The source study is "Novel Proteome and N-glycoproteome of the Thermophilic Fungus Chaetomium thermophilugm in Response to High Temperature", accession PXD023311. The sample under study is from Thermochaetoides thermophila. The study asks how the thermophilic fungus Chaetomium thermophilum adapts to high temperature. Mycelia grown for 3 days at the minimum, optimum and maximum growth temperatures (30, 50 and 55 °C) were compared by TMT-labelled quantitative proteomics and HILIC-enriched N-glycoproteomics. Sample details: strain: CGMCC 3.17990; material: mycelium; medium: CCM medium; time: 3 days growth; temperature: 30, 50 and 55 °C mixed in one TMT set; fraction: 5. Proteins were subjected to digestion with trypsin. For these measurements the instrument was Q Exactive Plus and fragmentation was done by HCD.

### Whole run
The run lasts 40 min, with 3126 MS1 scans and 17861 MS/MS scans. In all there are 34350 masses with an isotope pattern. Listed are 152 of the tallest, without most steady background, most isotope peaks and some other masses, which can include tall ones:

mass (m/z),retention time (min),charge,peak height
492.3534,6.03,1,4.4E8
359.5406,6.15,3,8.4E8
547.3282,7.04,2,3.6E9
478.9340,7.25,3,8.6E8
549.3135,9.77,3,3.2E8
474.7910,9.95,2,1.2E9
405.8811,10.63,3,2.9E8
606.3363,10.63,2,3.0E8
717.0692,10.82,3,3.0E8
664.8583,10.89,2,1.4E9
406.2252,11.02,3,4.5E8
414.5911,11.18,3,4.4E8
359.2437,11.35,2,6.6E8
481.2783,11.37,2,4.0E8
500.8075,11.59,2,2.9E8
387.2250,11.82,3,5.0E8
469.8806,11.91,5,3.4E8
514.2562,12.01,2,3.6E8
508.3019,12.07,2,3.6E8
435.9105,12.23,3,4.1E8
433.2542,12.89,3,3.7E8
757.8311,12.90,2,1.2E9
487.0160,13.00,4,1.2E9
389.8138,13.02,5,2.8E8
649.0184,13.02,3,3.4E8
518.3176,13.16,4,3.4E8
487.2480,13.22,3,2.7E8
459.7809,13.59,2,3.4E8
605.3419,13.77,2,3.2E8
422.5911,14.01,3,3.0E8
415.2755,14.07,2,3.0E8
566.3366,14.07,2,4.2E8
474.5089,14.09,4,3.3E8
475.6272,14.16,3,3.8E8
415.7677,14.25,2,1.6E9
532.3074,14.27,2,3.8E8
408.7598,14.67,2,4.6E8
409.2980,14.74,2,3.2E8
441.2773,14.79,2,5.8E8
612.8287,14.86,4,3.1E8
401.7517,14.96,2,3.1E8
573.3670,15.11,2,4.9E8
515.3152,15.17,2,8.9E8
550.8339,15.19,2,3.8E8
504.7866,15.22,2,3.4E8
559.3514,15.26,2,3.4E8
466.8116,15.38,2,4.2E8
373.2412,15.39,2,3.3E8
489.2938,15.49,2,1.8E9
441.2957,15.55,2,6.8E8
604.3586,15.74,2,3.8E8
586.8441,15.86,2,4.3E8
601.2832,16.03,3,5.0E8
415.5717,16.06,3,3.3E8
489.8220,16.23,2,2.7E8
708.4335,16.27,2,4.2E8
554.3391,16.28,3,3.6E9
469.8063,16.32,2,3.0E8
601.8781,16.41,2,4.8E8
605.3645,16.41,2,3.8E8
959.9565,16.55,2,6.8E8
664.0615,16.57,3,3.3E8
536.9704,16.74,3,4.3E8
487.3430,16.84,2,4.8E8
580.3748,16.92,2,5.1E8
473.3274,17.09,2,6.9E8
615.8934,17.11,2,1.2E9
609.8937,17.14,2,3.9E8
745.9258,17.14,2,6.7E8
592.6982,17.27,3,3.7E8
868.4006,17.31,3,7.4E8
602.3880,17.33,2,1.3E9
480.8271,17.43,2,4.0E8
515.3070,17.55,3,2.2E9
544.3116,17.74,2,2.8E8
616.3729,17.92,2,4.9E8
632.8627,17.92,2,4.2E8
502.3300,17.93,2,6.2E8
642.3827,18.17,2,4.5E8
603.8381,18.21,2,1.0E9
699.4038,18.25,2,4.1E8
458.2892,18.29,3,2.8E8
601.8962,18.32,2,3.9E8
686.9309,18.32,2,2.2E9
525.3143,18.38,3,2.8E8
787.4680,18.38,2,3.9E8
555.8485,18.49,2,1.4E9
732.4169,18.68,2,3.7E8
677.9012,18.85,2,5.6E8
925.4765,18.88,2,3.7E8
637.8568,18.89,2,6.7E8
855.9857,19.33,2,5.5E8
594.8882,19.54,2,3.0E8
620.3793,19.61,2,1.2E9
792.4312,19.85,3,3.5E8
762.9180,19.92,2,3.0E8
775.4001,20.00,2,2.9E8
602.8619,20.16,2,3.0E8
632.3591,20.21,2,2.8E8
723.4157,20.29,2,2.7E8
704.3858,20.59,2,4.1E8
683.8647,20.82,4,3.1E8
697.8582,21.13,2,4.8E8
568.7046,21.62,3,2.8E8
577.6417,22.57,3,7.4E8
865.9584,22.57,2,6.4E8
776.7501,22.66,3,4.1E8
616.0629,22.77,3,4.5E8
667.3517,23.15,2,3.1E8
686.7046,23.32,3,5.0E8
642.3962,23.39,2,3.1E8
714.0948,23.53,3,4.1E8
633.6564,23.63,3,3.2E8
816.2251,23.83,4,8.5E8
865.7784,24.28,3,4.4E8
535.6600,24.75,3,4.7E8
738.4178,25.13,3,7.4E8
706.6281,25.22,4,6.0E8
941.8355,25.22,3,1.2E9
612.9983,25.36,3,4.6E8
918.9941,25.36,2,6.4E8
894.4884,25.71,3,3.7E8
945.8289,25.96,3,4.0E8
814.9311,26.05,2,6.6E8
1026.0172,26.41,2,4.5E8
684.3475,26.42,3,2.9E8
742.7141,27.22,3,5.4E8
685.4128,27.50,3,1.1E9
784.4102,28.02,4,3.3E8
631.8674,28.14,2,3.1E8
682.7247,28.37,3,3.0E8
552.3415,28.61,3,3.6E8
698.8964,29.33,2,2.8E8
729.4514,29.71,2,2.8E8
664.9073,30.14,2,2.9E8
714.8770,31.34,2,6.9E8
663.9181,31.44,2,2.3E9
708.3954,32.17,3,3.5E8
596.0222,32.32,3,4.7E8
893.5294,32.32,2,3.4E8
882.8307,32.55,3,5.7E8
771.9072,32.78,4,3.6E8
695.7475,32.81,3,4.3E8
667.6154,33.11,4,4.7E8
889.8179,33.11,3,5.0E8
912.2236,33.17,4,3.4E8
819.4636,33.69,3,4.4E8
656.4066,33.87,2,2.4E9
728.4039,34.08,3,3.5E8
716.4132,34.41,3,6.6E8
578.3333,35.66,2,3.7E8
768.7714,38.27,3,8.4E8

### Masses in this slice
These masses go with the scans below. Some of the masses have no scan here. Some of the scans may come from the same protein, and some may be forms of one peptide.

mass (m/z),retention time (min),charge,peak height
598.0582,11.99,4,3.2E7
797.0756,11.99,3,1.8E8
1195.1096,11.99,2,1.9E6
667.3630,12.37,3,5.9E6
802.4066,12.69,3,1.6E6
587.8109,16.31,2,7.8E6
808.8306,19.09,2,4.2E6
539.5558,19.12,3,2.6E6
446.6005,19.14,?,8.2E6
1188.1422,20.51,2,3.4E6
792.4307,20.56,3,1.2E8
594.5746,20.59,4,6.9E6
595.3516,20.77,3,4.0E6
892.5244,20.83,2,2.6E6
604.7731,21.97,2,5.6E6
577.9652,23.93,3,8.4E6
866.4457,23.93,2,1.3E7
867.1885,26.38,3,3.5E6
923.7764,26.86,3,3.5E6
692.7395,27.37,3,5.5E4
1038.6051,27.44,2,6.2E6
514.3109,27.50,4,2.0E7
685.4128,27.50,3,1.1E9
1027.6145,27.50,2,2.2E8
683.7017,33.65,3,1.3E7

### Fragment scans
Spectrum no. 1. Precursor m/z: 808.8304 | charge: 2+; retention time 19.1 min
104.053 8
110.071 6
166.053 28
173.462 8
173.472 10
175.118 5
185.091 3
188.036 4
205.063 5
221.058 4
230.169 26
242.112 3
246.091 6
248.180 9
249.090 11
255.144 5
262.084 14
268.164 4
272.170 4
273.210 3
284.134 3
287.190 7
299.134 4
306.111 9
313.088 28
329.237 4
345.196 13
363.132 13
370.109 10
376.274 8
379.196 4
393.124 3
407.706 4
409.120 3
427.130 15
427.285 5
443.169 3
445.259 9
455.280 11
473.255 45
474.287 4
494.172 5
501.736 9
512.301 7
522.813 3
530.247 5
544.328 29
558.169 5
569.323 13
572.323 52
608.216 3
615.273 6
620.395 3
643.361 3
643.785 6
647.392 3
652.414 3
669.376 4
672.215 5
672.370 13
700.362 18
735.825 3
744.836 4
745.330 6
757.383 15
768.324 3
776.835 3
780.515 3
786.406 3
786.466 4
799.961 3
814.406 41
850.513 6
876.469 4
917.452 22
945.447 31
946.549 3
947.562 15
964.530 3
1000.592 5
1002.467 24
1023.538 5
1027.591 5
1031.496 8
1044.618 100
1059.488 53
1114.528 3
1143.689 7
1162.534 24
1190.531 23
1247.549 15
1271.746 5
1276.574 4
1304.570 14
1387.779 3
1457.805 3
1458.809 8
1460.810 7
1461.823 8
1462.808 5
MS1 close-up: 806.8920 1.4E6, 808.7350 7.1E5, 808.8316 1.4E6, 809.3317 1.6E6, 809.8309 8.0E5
Candidate peptides:
* (tmt)-GPAGGMGGMGGMGGM(ox)M(ox) (confidence 0.99)
From: Mitochondrial heat shock protein 60-like protein (CTHT_0006080, G0RYB3, Chaetomium thermophilum)
Explained peaks: 166.053: y1; 313.088: y2; 370.109: y3; 427.130: y4; 558.169: y5; 672.215: y7; 287.190: b1; 455.280: b3; 512.301: b4; 569.323: b5; 700.362: b6; 757.383: b7; 814.406: b8; 945.447: b9; 1002.467: b10; 1059.488: b11; 1190.531: b12; 1247.549: b13; 1304.570: b14; 249.090: y2-CH4SO; 306.111: y3-CH4SO; 363.132: y4-CH4SO; 409.120: y4-H2O; 494.172: y5-CH4SO; 608.216: y7-CH4SO; 427.285: a3; 672.370: a6; 786.406: a8; 917.452: a9; 1031.496: a11; 1162.534: a12; 1276.574: a14; 776.835: prec-CH4SO^2; 246.091: int. GGM; 262.084: int. GGM(ox); 393.124: int. MGGM(ox); 104.053: imm M; 230.169: tag ion
Likely interfering peptide: (tmt)-DQVPPPTPVALPR (2+), giving 175.118: y1; 272.170: y2; 473.255: b2; 572.323: b3; 652.414: y6; 669.376: b4; 850.513: y8; 947.562: y9; 964.530: b7; 1044.618: y10; 1143.689: y11; 1271.746: y12

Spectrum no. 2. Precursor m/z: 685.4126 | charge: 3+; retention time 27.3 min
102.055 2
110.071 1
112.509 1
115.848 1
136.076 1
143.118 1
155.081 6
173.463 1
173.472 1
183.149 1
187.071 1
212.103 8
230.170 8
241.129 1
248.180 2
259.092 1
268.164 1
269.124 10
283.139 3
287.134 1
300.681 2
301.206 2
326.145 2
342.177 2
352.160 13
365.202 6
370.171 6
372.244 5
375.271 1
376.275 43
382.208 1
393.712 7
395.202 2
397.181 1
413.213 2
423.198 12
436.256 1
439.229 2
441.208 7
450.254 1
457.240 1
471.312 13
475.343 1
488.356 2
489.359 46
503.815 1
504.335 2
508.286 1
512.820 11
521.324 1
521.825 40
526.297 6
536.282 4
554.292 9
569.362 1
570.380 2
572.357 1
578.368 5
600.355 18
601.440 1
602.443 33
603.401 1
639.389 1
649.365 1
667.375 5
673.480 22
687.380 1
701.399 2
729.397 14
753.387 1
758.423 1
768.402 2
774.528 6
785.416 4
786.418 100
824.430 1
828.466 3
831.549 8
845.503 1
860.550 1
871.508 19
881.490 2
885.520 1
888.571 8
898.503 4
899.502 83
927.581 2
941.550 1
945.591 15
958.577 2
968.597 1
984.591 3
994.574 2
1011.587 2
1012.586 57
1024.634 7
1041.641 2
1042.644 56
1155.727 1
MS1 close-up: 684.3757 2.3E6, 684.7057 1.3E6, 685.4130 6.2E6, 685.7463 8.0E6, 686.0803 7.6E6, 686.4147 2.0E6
Candidate peptides:
* (tmt)-AAVEEGILPGGGTALIK(tmt) (confidence 0.99)
From: Mitochondrial heat shock protein 60-like protein (CTHT_0006080, G0RYB3, Chaetomium thermophilum)
Explained peaks: 376.275: y1; 489.359: y2; 602.443: y3; 673.480: y4; 774.528: y5; 831.549: y6; 888.571: y7; 945.591: y8; 1042.644: y9; 521.825: y9^2; 1155.727: y10; 578.368: y10^2; 301.206: b1; 372.244: b2; 471.312: b3; 600.355: b4; 729.397: b5; 786.418: b6; 899.502: b7; 1012.586: b8; 927.581: y8-H2O; 1024.634: y9-H2O; 512.820: y9-H2O^2; 569.362: y10-H2O^2; 768.402: b6-H2O; 881.490: b7-H2O; 994.574: b8-H2O; 572.357: a4; 701.399: a5; 758.423: a6; 871.508: a7; 984.591: a8; 155.081: int. PG; 187.071: int. EG; 212.103: int. PGG; 259.092: int. EE; 268.164: int. LPG; 269.124: int. PGGG; 287.134: int. GGTA; 370.171: int. PGGGT; 441.208: int. PGGGTA; 102.055: imm E; 230.170: tag ion

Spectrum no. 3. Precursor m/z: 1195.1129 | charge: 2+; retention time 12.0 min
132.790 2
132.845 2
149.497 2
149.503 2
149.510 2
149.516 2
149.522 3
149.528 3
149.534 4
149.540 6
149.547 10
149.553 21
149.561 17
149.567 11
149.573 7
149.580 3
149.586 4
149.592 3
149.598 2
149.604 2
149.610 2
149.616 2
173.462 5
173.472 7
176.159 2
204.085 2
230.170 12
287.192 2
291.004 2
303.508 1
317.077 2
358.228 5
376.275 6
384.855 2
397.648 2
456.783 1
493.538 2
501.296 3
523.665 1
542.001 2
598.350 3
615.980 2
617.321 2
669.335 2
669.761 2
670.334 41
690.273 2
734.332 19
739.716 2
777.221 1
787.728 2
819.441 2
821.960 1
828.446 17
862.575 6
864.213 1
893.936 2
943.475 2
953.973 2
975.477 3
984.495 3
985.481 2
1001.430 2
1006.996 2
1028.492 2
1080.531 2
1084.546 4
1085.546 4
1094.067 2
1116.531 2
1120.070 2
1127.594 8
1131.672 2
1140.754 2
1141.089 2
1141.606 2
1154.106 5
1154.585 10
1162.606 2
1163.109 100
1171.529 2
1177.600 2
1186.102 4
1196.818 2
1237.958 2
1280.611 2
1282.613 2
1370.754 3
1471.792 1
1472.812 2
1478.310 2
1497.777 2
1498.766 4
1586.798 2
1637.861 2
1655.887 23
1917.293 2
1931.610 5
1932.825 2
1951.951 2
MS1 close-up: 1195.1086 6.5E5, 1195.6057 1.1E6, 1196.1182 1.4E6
Candidate peptides:
* (tmt)-GAM(ox)NDPSTSEYEK(tmt)EK(tmt) (confidence 0.99)
From: Mitochondrial heat shock protein 60-like protein (CTHT_0006080, G0RYB3, Chaetomium thermophilum)
Explained peaks: 376.275: y1; 862.575: y3; 1370.754: y7; 1471.792: y8; 1655.887: y10; 828.446: y10^2; 287.192: b1; 358.228: b2; 734.332: b5; 1637.861: y10-H2O; 819.441: y10-H2O^2; 670.334: b5-CH4SO; 1163.109: prec-CH4SO^2; 1186.102: prec-H2O^2; 230.170: tag ion

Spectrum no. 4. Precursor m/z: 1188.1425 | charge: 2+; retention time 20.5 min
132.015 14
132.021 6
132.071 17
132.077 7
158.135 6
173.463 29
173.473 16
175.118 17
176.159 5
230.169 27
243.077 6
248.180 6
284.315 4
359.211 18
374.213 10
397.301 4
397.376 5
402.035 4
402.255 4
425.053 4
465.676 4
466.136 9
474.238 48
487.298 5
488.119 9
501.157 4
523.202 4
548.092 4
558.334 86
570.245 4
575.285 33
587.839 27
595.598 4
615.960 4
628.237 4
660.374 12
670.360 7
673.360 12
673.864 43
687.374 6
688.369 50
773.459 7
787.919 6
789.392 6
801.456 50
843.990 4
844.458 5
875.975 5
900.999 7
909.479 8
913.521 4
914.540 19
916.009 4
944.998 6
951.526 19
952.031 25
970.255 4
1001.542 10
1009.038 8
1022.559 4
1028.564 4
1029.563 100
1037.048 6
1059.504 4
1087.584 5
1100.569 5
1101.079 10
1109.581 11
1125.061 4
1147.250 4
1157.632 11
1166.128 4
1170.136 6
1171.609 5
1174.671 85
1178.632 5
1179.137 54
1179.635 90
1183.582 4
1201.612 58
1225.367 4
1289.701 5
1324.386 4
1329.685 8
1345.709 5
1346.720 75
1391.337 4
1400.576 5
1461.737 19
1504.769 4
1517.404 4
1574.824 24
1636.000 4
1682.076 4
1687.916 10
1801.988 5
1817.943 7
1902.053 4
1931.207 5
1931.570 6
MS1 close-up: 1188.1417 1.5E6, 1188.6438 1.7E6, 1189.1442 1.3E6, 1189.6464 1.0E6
Candidate peptides:
* (tmt)-EDTIILN(deam)GDGSK(tmt)DAIAQR (confidence 0.99)
From: Mitochondrial heat shock protein 60-like protein (CTHT_0006080, G0RYB3, Chaetomium thermophilum)
Explained peaks: 175.118: y1; 374.213: y3; 487.298: y4; 558.334: y5; 673.360: y6; 1174.671: y9; 587.839: y9^2; 1289.701: y10; 1346.720: y11; 673.864: y11^2; 1461.737: y12; 1574.824: y13; 787.919: y13^2; 1687.916: y14; 844.458: y14^2; 900.999: y15^2; 1902.053: y16; 951.526: y16^2; 1009.038: y17^2; 359.211: b1; 474.238: b2; 575.285: b3; 688.369: b4; 801.456: b5; 914.540: b6; 1029.563: b7; 1201.612: b9; 1817.943: b13; 909.479: b13^2; 944.998: b14^2; 1001.542: b15^2; 1037.048: b16^2; 1101.079: b17^2; 1157.632: y9-NH3; 1329.685: y11-NH3; 670.360: b4-H2O; 660.374: a4; 773.459: a5; 1179.137: prec-H2O^2; 1179.635: prec-NH3^2; 230.169: tag ion; 952.031: y16^2+i

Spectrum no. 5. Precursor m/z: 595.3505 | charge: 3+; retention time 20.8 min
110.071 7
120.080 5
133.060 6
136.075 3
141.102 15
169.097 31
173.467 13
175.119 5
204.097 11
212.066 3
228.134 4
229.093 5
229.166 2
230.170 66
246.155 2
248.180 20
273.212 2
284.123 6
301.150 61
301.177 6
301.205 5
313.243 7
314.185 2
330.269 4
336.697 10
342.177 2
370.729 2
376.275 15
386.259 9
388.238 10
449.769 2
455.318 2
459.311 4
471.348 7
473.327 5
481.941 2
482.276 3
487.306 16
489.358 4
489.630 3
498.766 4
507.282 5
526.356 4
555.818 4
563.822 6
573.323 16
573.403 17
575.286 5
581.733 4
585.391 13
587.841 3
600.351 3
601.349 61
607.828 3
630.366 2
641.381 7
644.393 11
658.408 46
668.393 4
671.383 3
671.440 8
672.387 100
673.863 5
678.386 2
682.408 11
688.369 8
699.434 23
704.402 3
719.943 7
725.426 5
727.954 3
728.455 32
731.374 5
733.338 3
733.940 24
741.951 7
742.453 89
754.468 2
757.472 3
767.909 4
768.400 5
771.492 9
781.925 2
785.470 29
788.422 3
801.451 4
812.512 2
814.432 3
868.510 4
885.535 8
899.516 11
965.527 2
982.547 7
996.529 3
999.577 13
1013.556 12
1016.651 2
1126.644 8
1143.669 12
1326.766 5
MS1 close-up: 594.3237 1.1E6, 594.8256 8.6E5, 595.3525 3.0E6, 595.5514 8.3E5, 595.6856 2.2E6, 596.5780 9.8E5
Candidate peptides:
* (tmt)-ASVNALNNLK(tmt)PAN (confidence 0.99)
From: Mitochondrial heat shock protein 60-like protein (CTHT_0006080, G0RYB3, Chaetomium thermophilum)
Explained peaks: 133.060: y1; 204.097: y2; 301.150: y3; 658.408: y4; 771.492: y5; 885.535: y6; 999.577: y7; 301.205: b1; 388.238: b2; 487.306: b3; 601.349: b4; 672.387: b5; 785.470: b6; 899.516: b7; 1013.556: b8; 1126.644: b9; 742.453: b10^2; 284.123: y3-NH3; 641.381: y4-NH3; 754.468: y5-NH3; 868.510: y6-NH3; 982.547: y7-NH3; 996.529: b8-NH3; 733.940: b10-NH3^2; 273.212: a1; 459.311: a3; 644.393: a5; 757.472: a6; 141.102: int. PA-CO; 169.097: int. PA; 228.134: int. LN; 229.093: int. NN; 342.177: int. LNN; 455.318: int. K(tmt)P; 471.348: int. LK(tmt); 526.356: int. K(tmt)PA; 585.391: int. NLK(tmt); 699.434: int. NNLK(tmt); 230.170: tag ion

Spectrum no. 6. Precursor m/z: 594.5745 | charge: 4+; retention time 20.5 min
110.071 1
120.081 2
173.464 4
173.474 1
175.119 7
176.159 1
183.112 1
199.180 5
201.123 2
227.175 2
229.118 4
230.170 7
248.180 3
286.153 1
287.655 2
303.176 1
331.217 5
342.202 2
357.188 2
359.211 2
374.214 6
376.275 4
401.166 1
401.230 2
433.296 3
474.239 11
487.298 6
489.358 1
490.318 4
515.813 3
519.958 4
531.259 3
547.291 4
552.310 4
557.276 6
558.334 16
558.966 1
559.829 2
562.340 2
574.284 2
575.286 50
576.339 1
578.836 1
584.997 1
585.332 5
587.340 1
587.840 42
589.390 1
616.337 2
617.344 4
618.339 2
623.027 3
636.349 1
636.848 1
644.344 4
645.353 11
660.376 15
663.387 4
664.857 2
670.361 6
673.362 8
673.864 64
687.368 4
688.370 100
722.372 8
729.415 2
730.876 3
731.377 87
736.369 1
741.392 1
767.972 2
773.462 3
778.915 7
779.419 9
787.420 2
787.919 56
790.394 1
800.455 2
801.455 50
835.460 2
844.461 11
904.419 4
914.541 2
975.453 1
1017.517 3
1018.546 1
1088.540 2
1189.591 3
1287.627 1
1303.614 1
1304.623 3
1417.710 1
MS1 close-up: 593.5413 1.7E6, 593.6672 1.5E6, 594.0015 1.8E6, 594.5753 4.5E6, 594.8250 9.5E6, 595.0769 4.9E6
Same neutral mass as scan 4, in a different charge state and at about the same time. Recurring here: that scan's y3, y4, y5, y6, y9^2, y11^2, y13^2 and y14^2.
Candidate peptides:
* (tmt)-EDTIILN(deam)GDGSK(tmt)DAIAQR (confidence 0.99)
From: Mitochondrial heat shock protein 60-like protein (CTHT_0006080, G0RYB3, Chaetomium thermophilum)
Explained peaks: 175.119: y1; 303.176: y2; 374.214: y3; 487.298: y4; 558.334: y5; 673.362: y6; 515.813: y7^2; 587.840: y9^2; 645.353: y10^2; 673.864: y11^2; 731.377: y12^2; 787.919: y13^2; 844.461: y14^2; 359.211: b1; 474.239: b2; 575.286: b3; 688.370: b4; 801.455: b5; 914.541: b6; 286.153: y2-NH3; 357.188: y3-NH3; 578.836: y9-H2O^2; 636.349: y10-H2O^2; 664.857: y11-H2O^2; 722.372: y12-H2O^2; 778.915: y13-H2O^2; 835.460: y14-H2O^2; 557.276: b3-H2O; 670.361: b4-H2O; 331.217: a1; 547.291: a3; 660.376: a4; 773.462: a5; 199.180: int. II-CO; 201.123: int. LN(deam)-CO; 227.175: int. II; 229.118: int. LN(deam); 342.202: int. ILN(deam); 401.166: int. LN(deam)GD; 617.344: int. DGSK(tmt); 230.170: tag ion; 636.848: y10-H2O^2+i; 779.419: y13-H2O^2+i

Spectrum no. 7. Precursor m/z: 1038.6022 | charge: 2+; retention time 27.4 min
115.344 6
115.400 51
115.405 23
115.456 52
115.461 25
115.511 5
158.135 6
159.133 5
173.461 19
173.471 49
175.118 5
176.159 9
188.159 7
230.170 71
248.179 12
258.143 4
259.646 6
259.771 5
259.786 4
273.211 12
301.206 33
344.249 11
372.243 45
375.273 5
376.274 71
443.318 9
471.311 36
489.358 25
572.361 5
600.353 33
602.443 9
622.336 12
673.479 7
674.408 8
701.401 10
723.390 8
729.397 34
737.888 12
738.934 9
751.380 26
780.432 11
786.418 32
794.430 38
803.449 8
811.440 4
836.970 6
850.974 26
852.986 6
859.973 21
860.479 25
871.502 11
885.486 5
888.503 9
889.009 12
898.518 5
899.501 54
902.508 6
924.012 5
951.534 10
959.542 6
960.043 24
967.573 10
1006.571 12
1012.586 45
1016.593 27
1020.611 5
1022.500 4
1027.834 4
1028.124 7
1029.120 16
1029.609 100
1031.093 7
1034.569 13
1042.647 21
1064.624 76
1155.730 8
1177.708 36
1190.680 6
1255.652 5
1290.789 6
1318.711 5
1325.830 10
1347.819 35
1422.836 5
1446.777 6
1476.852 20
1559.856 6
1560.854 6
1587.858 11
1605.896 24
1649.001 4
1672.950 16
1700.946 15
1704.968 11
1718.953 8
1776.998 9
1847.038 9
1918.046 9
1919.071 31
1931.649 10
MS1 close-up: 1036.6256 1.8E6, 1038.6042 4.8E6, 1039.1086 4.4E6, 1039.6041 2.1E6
Candidate peptides: no peptide assigned

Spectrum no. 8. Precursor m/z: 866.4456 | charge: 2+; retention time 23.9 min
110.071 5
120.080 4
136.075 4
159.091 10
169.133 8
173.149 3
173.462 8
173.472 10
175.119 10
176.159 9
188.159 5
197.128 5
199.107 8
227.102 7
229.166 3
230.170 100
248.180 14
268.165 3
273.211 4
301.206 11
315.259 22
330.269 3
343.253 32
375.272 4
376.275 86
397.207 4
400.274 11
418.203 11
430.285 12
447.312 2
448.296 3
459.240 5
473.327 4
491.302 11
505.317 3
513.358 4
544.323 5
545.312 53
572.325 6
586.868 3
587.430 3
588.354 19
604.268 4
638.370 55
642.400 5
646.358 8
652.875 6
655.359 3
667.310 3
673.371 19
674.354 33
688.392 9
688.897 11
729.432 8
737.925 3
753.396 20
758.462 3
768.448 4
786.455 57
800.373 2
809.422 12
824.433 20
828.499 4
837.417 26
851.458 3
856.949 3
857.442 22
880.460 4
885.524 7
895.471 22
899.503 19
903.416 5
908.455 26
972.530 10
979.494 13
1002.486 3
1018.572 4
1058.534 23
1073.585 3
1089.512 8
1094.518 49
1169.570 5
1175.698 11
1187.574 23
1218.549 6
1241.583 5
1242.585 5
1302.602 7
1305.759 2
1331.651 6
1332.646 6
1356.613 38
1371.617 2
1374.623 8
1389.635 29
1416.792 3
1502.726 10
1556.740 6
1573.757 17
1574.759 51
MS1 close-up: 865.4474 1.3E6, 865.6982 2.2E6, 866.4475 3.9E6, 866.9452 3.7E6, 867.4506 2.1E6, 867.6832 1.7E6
Candidate peptides:
* (tmt)-ISDEYAADFN(deam)K(tmt) (confidence 0.99)
From: Mitochondrial heat shock protein 60-like protein (CTHT_0006080, G0RYB3, Chaetomium thermophilum)
Explained peaks: 376.275: y1; 491.302: y2; 638.370: y3; 753.396: y4; 824.433: y5; 895.471: y6; 1058.534: y7; 1187.574: y8; 1302.602: y9; 1389.635: y10; 343.253: b1; 430.285: b2; 545.312: b3; 674.354: b4; 837.417: b5; 908.455: b6; 979.494: b7; 1094.518: b8; 1241.583: b9; 1356.613: b10; 1169.570: y8-H2O; 1371.617: y10-H2O; 315.259: a1; 646.358: a4; 809.422: a5; 880.460: a6; 857.442: prec-H2O^2; 120.080: imm F; 136.075: imm Y; 230.170: tag ion; 1242.585: b9+i

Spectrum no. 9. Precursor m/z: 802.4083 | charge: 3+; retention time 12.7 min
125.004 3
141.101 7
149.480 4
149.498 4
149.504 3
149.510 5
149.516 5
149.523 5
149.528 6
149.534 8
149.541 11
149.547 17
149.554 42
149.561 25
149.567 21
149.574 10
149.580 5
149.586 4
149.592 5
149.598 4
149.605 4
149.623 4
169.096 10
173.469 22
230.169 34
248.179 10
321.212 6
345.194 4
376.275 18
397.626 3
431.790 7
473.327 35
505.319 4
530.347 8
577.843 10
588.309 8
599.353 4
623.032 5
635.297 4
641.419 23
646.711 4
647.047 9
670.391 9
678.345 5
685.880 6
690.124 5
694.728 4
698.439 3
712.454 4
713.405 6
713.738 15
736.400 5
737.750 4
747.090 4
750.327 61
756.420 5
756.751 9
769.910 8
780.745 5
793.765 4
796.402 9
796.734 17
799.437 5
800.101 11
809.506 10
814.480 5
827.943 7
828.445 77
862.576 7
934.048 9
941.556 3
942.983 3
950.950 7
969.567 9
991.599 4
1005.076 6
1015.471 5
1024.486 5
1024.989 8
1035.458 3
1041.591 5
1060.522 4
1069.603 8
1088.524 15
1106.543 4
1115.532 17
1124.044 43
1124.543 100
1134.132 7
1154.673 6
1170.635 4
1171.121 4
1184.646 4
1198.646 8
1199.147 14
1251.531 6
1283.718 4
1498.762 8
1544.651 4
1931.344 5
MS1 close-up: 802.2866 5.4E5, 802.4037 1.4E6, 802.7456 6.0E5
Compared with scan 3, the neutral mass is about 15.99 Da heavier. The peaks in common include that scan's y1, y3 and y10^2. Shifted by that mass: scan 3's b5 to 750.327.
Candidate peptides:
* (tmt)-GAM(diox)NDPSTSEYEK(tmt)EK(tmt) (confidence 0.90)
From: Mitochondrial heat shock protein 60-like protein (CTHT_0006080, G0RYB3, Chaetomium thermophilum)
Explained peaks: 376.275: y1; 505.319: y2; 862.576: y3; 431.790: y3^2; 1154.673: y5; 577.843: y5^2; 1283.718: y6; 685.880: y7^2; 736.400: y8^2; 828.445: y10^2; 942.983: y12^2; 1024.486: y13^2; 635.297: b4; 750.327: b5; 1035.458: b8; 1251.531: b10; 950.950: b13^2; 1015.471: b14^2; 796.402: prec-H2O^3; 796.734: prec-NH3^3; 230.169: tag ion; 1024.989: y13^2+i

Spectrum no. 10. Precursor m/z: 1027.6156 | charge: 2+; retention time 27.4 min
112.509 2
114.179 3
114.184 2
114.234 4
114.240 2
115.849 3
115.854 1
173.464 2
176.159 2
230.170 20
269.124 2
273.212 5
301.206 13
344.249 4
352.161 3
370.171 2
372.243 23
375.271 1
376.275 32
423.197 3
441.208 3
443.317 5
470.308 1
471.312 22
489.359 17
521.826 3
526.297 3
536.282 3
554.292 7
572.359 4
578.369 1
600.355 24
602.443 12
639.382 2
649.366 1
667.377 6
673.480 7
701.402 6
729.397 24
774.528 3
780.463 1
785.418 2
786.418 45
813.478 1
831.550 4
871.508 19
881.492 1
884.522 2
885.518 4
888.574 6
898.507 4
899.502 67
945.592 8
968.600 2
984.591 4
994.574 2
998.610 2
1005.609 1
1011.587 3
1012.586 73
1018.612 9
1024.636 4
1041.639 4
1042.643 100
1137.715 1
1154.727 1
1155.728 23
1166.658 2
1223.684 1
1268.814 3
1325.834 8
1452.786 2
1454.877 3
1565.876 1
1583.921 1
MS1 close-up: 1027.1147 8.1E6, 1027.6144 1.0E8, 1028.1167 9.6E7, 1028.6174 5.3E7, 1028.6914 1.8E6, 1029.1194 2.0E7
The same neutral mass as scan 2, at another charge and at about the same time. The peaks in common include scan 2's y5, y6, y7, y8, y9, y9^2, y10 and y10^2.
Candidate peptides:
* (tmt)-AAVEEGILPGGGTALIK(tmt) (confidence 0.99)
From: Mitochondrial heat shock protein 60-like protein (CTHT_0006080, G0RYB3, Chaetomium thermophilum)
Explained peaks: 376.275: y1; 489.359: y2; 602.443: y3; 673.480: y4; 774.528: y5; 831.550: y6; 888.574: y7; 945.592: y8; 1042.643: y9; 521.826: y9^2; 1155.728: y10; 578.369: y10^2; 1268.814: y11; 1325.834: y12; 1454.877: y13; 1583.921: y14; 301.206: b1; 372.243: b2; 471.312: b3; 600.355: b4; 729.397: b5; 786.418: b6; 899.502: b7; 1012.586: b8; 1166.658: b10; 1223.684: b11; 1452.786: b14; 1565.876: b15; 1024.636: y9-H2O; 1137.715: y10-H2O; 881.492: b7-H2O; 994.574: b8-H2O; 273.212: a1; 344.249: a2; 443.317: a3; 572.359: a4; 701.402: a5; 871.508: a7; 984.591: a8; 1018.612: prec-H2O^2; 269.124: int. PGGG; 370.171: int. PGGGT; 441.208: int. PGGGTA; 230.170: tag ion

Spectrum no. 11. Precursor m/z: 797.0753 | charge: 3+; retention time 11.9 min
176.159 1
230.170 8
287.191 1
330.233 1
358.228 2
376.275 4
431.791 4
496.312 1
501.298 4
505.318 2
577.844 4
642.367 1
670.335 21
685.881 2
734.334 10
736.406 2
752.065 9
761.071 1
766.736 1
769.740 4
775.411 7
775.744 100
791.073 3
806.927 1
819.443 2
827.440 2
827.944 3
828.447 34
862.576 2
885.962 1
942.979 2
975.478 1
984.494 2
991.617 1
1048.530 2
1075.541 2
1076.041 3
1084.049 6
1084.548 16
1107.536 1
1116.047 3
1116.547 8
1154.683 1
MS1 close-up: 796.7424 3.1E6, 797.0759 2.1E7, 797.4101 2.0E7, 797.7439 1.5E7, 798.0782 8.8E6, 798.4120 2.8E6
The same neutral mass as scan 3, in a different charge state and at about the same time. Recurring here: that scan's b1, b2, b5, y1, y3 and y10^2.
Candidate peptides:
* (tmt)-GAM(ox)NDPSTSEYEK(tmt)EK(tmt) (confidence 0.99)
From: Mitochondrial heat shock protein 60-like protein (CTHT_0006080, G0RYB3, Chaetomium thermophilum)
Explained peaks: 376.275: y1; 505.318: y2; 862.576: y3; 431.791: y3^2; 991.617: y4; 496.312: y4^2; 1154.683: y5; 577.844: y5^2; 642.367: y6^2; 685.881: y7^2; 736.406: y8^2; 828.447: y10^2; 885.962: y11^2; 942.979: y12^2; 287.191: b1; 358.228: b2; 734.334: b5; 819.443: y10-H2O^2; 670.335: b5-CH4SO; 330.233: a2; 775.744: prec-CH4SO^3; 791.073: prec-H2O^3; 230.170: tag ion

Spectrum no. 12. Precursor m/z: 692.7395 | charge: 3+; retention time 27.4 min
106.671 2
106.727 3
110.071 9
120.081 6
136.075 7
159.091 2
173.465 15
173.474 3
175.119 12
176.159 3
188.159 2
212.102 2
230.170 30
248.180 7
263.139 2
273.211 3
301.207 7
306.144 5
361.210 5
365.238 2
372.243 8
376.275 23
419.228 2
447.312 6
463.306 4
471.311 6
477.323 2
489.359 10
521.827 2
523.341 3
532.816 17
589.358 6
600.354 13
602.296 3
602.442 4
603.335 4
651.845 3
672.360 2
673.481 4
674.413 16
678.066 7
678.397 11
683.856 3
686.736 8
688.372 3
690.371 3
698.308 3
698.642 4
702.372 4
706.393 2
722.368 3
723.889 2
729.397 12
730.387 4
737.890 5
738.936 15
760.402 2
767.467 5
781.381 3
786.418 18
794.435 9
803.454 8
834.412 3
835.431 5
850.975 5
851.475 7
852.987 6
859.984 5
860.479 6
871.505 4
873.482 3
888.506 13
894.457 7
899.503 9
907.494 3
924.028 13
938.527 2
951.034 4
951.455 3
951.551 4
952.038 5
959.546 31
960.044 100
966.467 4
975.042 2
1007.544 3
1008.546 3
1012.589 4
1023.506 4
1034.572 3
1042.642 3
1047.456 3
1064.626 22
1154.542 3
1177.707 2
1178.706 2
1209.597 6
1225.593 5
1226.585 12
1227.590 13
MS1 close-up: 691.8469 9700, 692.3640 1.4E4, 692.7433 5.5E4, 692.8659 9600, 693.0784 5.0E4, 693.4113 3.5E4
Candidate peptides: not identified

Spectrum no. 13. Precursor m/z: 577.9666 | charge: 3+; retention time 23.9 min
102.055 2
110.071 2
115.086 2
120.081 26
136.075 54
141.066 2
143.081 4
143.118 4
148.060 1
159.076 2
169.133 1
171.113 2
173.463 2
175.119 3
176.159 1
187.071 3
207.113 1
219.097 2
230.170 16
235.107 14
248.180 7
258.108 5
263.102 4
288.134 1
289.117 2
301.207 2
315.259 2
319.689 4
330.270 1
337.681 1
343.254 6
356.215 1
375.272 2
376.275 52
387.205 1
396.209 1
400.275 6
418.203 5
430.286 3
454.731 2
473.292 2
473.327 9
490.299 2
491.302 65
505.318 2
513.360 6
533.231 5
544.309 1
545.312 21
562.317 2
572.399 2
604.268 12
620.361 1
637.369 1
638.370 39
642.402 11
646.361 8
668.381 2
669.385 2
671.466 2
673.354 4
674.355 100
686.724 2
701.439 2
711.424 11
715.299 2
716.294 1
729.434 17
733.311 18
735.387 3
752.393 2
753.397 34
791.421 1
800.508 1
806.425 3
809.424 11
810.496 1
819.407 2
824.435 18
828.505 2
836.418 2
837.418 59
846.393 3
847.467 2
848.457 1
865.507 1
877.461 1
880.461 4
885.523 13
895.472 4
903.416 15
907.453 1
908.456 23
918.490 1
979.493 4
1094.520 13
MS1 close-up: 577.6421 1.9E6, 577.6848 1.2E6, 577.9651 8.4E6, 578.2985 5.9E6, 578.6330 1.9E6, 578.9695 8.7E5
The same neutral mass as scan 8, in a different charge state and at about the same time. The peaks in common include scan 8's b7, b8, y1, y2, y3, y4, y5 and y6.
Candidate peptides:
* (tmt)-ISDEYAADFN(deam)K(tmt) (confidence 0.99)
From: Mitochondrial heat shock protein 60-like protein (CTHT_0006080, G0RYB3, Chaetomium thermophilum)
Explained peaks: 376.275: y1; 491.302: y2; 638.370: y3; 319.689: y3^2; 753.397: y4; 824.435: y5; 895.472: y6; 343.254: b1; 430.286: b2; 545.312: b3; 674.355: b4; 837.418: b5; 908.456: b6; 979.493: b7; 1094.520: b8; 473.292: y2-H2O; 620.361: y3-H2O; 735.387: y4-H2O; 806.425: y5-H2O; 877.461: y6-H2O; 819.407: b5-H2O; 315.259: a1; 646.361: a4; 809.424: a5; 880.461: a6; 115.086: int. AA-CO; 143.081: int. AA; 159.076: int. AD-CO; 187.071: int. AD; 207.113: int. YA-CO; 235.107: int. YA; 258.108: int. AAD; 263.102: int. DF; 102.055: imm E; 120.081: imm F; 136.075: imm Y; 230.170: tag ion

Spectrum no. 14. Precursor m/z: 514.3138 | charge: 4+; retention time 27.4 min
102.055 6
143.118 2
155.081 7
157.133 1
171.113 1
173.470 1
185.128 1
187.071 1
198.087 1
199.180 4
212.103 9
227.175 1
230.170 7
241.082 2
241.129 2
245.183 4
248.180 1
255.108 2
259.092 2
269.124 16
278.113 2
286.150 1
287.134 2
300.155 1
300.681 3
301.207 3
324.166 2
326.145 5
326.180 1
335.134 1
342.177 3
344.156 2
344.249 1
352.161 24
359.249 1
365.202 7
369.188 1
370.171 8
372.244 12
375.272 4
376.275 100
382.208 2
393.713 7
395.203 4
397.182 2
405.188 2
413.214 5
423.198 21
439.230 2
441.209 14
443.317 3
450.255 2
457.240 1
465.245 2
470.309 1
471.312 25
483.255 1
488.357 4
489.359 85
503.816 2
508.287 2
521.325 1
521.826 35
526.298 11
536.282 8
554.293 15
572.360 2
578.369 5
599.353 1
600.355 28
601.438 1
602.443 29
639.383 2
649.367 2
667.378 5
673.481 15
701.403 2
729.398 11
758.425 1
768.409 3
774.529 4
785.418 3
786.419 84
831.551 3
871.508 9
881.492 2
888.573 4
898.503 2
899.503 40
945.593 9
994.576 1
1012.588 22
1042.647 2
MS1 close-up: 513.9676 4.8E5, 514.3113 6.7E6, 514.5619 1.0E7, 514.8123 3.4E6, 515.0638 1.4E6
Same neutral mass as scan 10, at another charge and at about the same time. The peaks in common include scan 10's y4, y5, y6, y7, y8, y9, y9^2 and y10^2.
Candidate peptides:
* (tmt)-AAVEEGILPGGGTALIK(tmt) (confidence 0.90)
From: Mitochondrial heat shock protein 60-like protein (CTHT_0006080, G0RYB3, Chaetomium thermophilum)
Explained peaks: 376.275: y1; 489.359: y2; 245.183: y2^2; 602.443: y3; 673.481: y4; 774.529: y5; 831.551: y6; 888.573: y7; 945.593: y8; 1042.647: y9; 521.826: y9^2; 578.369: y10^2; 301.207: b1; 372.244: b2; 471.312: b3; 600.355: b4; 729.398: b5; 786.419: b6; 899.503: b7; 1012.588: b8; 359.249: y1-NH3; 768.409: b6-H2O; 881.492: b7-H2O; 994.576: b8-H2O; 344.249: a2; 443.317: a3; 572.360: a4; 701.403: a5; 758.425: a6; 871.508: a7; 143.118: int. AV-CO; 155.081: int. PG; 157.133: int. AL-CO; 171.113: int. AV; 185.128: int. AL; 187.071: int. EG; 199.180: int. IL-CO; 212.103: int. PGG; 227.175: int. IL; 241.082: int. EE-H2O; 259.092: int. EE; 269.124: int. PGGG; 287.134: int. GGTA; 300.155: int. AVE; 370.171: int. PGGGT; 441.209: int. PGGGTA; 102.055: imm E; 230.170: tag ion

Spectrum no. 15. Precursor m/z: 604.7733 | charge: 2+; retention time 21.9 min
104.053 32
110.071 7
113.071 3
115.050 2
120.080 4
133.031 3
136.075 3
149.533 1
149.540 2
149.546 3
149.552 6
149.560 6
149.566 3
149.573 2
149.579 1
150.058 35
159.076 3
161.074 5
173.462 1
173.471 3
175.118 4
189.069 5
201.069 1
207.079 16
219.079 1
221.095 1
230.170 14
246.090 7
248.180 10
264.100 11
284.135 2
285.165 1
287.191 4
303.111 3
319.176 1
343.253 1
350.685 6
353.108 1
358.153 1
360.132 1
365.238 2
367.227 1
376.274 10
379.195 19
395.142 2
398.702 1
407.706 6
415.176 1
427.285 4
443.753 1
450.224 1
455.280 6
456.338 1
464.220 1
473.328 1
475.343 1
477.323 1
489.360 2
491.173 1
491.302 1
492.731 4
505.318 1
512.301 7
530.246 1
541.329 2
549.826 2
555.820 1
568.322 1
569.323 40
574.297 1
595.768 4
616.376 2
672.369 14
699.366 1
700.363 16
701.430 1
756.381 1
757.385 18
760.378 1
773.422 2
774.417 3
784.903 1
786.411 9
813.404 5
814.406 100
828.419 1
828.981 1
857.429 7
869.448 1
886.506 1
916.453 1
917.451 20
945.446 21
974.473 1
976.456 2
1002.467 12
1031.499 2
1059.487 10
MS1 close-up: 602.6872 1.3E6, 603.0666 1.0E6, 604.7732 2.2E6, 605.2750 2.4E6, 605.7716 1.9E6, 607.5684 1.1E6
Against scan 1, this peptide measures about 408.11 Da lighter. Recurring here: that scan's b4, b5, b6, b7, b8, b9, b10 and b11. Moved by the same mass: scan 1's y5 to 150.058 (y1 here), y7 to 264.100 (y3 here).
Candidate peptides:
* (tmt)-GPAGGMGGMGGM (confidence 0.99)
From: Mitochondrial heat shock protein 60-like protein (CTHT_0006080, G0RYB3, Chaetomium thermophilum)
Explained peaks: 150.058: y1; 207.079: y2; 264.100: y3; 395.142: y4; 287.191: b1; 455.280: b3; 512.301: b4; 569.323: b5; 700.363: b6; 757.385: b7; 814.406: b8; 945.446: b9; 1002.467: b10; 1059.487: b11; 189.069: y2-H2O; 246.090: y3-H2O; 427.285: a3; 541.329: a5; 672.369: a6; 786.411: a8; 917.451: a9; 974.473: a10; 1031.499: a11; 595.768: prec-H2O^2; 115.050: int. GG; 303.111: int. GGMG; 104.053: imm M; 230.170: tag ion

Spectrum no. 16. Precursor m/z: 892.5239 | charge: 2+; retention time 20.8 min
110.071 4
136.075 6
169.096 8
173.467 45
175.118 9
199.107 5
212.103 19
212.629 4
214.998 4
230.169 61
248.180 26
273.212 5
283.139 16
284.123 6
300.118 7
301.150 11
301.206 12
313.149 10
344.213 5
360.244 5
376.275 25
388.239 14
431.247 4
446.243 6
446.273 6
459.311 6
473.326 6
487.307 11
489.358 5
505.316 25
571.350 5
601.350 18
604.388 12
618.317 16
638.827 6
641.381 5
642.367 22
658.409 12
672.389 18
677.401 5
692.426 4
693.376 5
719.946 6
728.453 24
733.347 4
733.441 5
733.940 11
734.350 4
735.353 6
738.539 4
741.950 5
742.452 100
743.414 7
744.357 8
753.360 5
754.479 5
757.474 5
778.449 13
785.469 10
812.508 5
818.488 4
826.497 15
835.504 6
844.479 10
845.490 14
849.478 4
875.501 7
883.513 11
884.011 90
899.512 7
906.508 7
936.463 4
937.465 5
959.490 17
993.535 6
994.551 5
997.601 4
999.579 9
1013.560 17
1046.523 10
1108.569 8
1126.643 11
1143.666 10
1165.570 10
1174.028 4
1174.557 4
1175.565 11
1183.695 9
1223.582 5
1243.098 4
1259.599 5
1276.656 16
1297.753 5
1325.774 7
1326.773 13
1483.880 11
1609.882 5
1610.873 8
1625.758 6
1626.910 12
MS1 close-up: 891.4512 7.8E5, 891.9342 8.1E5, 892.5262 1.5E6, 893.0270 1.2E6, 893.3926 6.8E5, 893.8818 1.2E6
The same neutral mass as scan 5, at another charge and at about the same time. Recurring here: that scan's b6, b7, b8, b9, b10^2, y3, y4 and y7.
Candidate peptides:
* (tmt)-ASVNALNNLK(tmt)PAN (confidence 0.99)
From: Mitochondrial heat shock protein 60-like protein (CTHT_0006080, G0RYB3, Chaetomium thermophilum)
Explained peaks: 301.150: y3; 658.409: y4; 999.579: y7; 1183.695: y9; 1297.753: y10; 301.206: b1; 388.239: b2; 487.307: b3; 601.350: b4; 672.389: b5; 785.469: b6; 899.512: b7; 1013.560: b8; 1126.643: b9; 1483.880: b10; 742.452: b10^2; 826.497: b12^2; 283.139: y3-H2O; 284.123: y3-NH3; 641.381: y4-NH3; 733.441: b10-H2O^2; 733.940: b10-NH3^2; 273.212: a1; 360.244: a2; 459.311: a3; 757.474: a6; 883.513: prec-H2O^2; 884.011: prec-NH3^2; 230.169: tag ion

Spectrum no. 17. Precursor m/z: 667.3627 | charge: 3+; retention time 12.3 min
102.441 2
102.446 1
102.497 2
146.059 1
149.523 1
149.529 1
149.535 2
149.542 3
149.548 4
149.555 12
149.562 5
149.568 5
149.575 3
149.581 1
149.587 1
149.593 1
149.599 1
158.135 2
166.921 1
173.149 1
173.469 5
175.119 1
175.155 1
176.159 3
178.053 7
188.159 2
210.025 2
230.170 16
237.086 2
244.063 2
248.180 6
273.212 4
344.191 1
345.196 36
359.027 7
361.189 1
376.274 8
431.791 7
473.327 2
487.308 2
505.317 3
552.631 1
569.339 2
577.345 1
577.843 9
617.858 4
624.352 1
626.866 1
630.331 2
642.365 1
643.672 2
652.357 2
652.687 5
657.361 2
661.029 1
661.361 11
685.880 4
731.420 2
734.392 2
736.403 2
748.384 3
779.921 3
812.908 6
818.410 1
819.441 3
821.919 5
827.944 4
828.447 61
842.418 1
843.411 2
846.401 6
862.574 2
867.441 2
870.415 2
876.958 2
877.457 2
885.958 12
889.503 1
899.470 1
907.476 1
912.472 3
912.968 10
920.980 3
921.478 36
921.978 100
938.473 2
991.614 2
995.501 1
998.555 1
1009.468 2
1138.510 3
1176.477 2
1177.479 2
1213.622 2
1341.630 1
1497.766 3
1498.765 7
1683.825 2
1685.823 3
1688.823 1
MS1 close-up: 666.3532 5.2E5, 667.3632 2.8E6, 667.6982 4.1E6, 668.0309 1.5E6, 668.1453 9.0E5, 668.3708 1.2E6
Against scan 11, this peptide measures about 389.14 Da lighter. Recurring here: that scan's y3, y3^2, y4, y5^2, y6^2, y7^2, y8^2 and y10^2. Shifted by that mass: that scan's b5 to 345.196 (b1 here).
Candidate peptides:
* (tmt)-DPSTSEYEK(tmt)EK(tmt) (confidence 0.99)
From: Mitochondrial heat shock protein 60-like protein (CTHT_0006080, G0RYB3, Chaetomium thermophilum)
Explained peaks: 376.274: y1; 505.317: y2; 862.574: y3; 431.791: y3^2; 991.614: y4; 577.843: y5^2; 642.365: y6^2; 685.880: y7^2; 736.403: y8^2; 779.921: y9^2; 828.447: y10^2; 552.631: y10^3; 345.196: b1; 630.331: b4; 846.401: b6; 1009.468: b7; 1138.510: b8; 748.384: b9^2; 812.908: b10^2; 487.308: y2-H2O; 819.441: y10-H2O^2; 818.410: a6; 661.361: prec-H2O^3; 230.170: tag ion

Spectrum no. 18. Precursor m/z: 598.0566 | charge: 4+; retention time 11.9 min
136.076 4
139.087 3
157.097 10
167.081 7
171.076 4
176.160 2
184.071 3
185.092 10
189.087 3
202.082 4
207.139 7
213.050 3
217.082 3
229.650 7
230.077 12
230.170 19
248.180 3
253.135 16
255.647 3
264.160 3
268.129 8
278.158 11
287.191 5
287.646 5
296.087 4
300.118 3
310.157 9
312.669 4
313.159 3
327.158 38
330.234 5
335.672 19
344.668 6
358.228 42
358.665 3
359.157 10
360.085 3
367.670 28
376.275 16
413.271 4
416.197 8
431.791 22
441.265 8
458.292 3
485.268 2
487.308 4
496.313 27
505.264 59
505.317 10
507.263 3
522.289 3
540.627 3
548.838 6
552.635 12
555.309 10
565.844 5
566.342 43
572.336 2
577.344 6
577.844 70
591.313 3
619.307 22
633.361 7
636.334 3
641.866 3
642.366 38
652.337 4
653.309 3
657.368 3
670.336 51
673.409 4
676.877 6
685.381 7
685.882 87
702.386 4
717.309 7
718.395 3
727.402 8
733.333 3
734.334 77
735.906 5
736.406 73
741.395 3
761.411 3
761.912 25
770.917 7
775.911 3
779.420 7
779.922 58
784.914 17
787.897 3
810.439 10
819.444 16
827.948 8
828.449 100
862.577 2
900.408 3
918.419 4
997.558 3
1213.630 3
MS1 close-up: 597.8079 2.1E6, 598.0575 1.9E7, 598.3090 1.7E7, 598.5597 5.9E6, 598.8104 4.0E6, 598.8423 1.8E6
Same neutral mass as scan 11, at another charge and at about the same time. The peaks in common include that scan's y3, y3^2, y4^2, y5^2, y6^2, y7^2, y8^2 and y10^2.
Candidate peptides:
* (tmt)-GAM(ox)NDPSTSEYEK(tmt)EK(tmt) (confidence 0.99)
From: Mitochondrial heat shock protein 60-like protein (CTHT_0006080, G0RYB3, Chaetomium thermophilum)
Explained peaks: 376.275: y1; 505.317: y2; 862.577: y3; 431.791: y3^2; 496.313: y4^2; 577.844: y5^2; 642.366: y6^2; 685.882: y7^2; 736.406: y8^2; 779.922: y9^2; 828.449: y10^2; 552.635: y10^3; 287.191: b1; 358.228: b2; 505.264: b3; 619.307: b4; 734.334: b5; 918.419: b7; 487.308: y2-H2O; 633.361: y6-H2O^2; 676.877: y7-H2O^2; 727.402: y8-H2O^2; 770.917: y9-H2O^2; 819.444: y10-H2O^2; 441.265: b3-CH4SO; 555.309: b4-CH4SO; 670.336: b5-CH4SO; 717.309: b5-NH3; 900.408: b7-H2O; 330.234: a2; 591.313: a4; 157.097: int. PS-CO; 167.081: int. PS-H2O; 171.076: int. ST-H2O; 185.092: int. PS; 189.087: int. ST; 202.082: int. ND-CO; 217.082: int. SE; 230.077: int. ND; 300.118: int. DPS; 136.076: imm Y; 230.170: tag ion

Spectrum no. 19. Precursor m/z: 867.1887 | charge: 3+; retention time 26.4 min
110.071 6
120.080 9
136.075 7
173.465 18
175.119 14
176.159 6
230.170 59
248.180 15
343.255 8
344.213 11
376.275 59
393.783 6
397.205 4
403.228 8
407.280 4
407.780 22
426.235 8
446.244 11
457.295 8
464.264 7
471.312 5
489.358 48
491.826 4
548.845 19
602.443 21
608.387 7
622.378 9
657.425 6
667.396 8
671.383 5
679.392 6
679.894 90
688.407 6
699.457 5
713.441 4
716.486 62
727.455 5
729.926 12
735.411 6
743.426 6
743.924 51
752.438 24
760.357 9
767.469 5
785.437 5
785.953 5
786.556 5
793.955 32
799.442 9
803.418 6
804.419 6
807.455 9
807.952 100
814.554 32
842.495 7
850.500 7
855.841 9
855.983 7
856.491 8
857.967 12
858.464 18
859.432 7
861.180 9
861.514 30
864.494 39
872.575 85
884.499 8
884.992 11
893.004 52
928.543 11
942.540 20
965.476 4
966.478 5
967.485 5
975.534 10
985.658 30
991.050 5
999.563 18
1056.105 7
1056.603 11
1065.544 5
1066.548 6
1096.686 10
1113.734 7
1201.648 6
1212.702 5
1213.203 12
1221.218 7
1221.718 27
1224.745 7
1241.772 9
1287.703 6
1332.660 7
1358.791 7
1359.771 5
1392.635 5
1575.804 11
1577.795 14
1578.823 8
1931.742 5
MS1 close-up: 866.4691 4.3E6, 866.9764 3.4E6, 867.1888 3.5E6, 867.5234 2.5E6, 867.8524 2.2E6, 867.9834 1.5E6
Candidate peptides:
* (tmt)-NLK(tmt)PANFDQQLGVNIIK(tmt) (confidence 0.99)
From: Mitochondrial heat shock protein 60-like protein (CTHT_0006080, G0RYB3, Chaetomium thermophilum)
Explained peaks: 376.275: y1; 489.358: y2; 602.443: y3; 716.486: y4; 872.575: y6; 985.658: y7; 1241.772: y9; 752.438: y11^2; 344.213: b1; 457.295: b2; 814.554: b3; 407.780: b3^2; 491.826: b5^2; 1096.686: b6; 548.845: b6^2; 622.378: b7^2; 1358.791: b8; 679.894: b8^2; 743.924: b9^2; 807.952: b10^2; 864.494: b11^2; 893.004: b12^2; 942.540: b13^2; 999.563: b14^2; 1056.105: b15^2; 699.457: y4-NH3; 1224.745: y9-NH3; 884.992: y14-NH3^2; 671.383: b8-NH3^2; 735.411: b9-NH3^2; 799.442: b10-NH3^2; 855.983: b11-NH3^2; 884.499: b12-NH3^2; 991.050: b14-NH3^2; 786.556: a3; 861.180: prec-H2O^3; 861.514: prec-NH3^3; 120.080: imm F; 230.170: tag ion; 856.491: b11-NH3^2+i; 1056.603: b15^2+i

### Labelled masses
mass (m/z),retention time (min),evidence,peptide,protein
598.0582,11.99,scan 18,(tmt)-GAM(ox)NDPSTSEYEK(tmt)EK(tmt),Mitochondrial heat shock protein 60-like protein (G0RYB3)
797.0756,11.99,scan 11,(tmt)-GAM(ox)NDPSTSEYEK(tmt)EK(tmt),Mitochondrial heat shock protein 60-like protein (G0RYB3)
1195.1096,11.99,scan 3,(tmt)-GAM(ox)NDPSTSEYEK(tmt)EK(tmt),Mitochondrial heat shock protein 60-like protein (G0RYB3)
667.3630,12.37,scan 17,(tmt)-DPSTSEYEK(tmt)EK(tmt),Mitochondrial heat shock protein 60-like protein (G0RYB3)
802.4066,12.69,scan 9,(tmt)-GAM(diox)NDPSTSEYEK(tmt)EK(tmt),Mitochondrial heat shock protein 60-like protein (G0RYB3)
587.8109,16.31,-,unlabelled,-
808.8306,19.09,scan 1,(tmt)-GPAGGMGGMGGMGGM(ox)M(ox),Mitochondrial heat shock protein 60-like protein (G0RYB3)
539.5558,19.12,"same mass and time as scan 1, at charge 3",(tmt)-GPAGGMGGMGGMGGM(ox)M(ox),Mitochondrial heat shock protein 60-like protein (G0RYB3)
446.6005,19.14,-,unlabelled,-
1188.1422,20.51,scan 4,(tmt)-EDTIILN(deam)GDGSK(tmt)DAIAQR,Mitochondrial heat shock protein 60-like protein (G0RYB3)
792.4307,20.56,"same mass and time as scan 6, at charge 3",(tmt)-EDTIILN(deam)GDGSK(tmt)DAIAQR,Mitochondrial heat shock protein 60-like protein (G0RYB3)
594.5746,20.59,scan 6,(tmt)-EDTIILN(deam)GDGSK(tmt)DAIAQR,Mitochondrial heat shock protein 60-like protein (G0RYB3)
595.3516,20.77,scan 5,(tmt)-ASVNALNNLK(tmt)PAN,Mitochondrial heat shock protein 60-like protein (G0RYB3)
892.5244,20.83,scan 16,(tmt)-ASVNALNNLK(tmt)PAN,Mitochondrial heat shock protein 60-like protein (G0RYB3)
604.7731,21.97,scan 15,(tmt)-GPAGGMGGMGGM,Mitochondrial heat shock protein 60-like protein (G0RYB3)
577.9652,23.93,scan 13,(tmt)-ISDEYAADFN(deam)K(tmt),Mitochondrial heat shock protein 60-like protein (G0RYB3)
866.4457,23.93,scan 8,(tmt)-ISDEYAADFN(deam)K(tmt),Mitochondrial heat shock protein 60-like protein (G0RYB3)
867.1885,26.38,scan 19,(tmt)-NLK(tmt)PANFDQQLGVNIIK(tmt),Mitochondrial heat shock protein 60-like protein (G0RYB3)
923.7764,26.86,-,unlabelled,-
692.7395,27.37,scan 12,unlabelled,-
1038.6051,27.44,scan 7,unlabelled,-
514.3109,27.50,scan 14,(tmt)-AAVEEGILPGGGTALIK(tmt),Mitochondrial heat shock protein 60-like protein (G0RYB3)
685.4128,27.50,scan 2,(tmt)-AAVEEGILPGGGTALIK(tmt),Mitochondrial heat shock protein 60-like protein (G0RYB3)
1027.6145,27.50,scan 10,(tmt)-AAVEEGILPGGGTALIK(tmt),Mitochondrial heat shock protein 60-like protein (G0RYB3)
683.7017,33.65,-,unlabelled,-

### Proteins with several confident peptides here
- Scans 1, 2, 3, 4, 5, 6, 8, 9, 10, 11, 13, 14, 15, 16, 17, 18 and 19: 9 peptides of Mitochondrial heat shock protein 60-like protein (CTHT_0006080, G0RYB3, Chaetomium thermophilum). These scans cover residues 354-371, 377-391, 432-472, 497-507 and 560-575 of its 575 residues.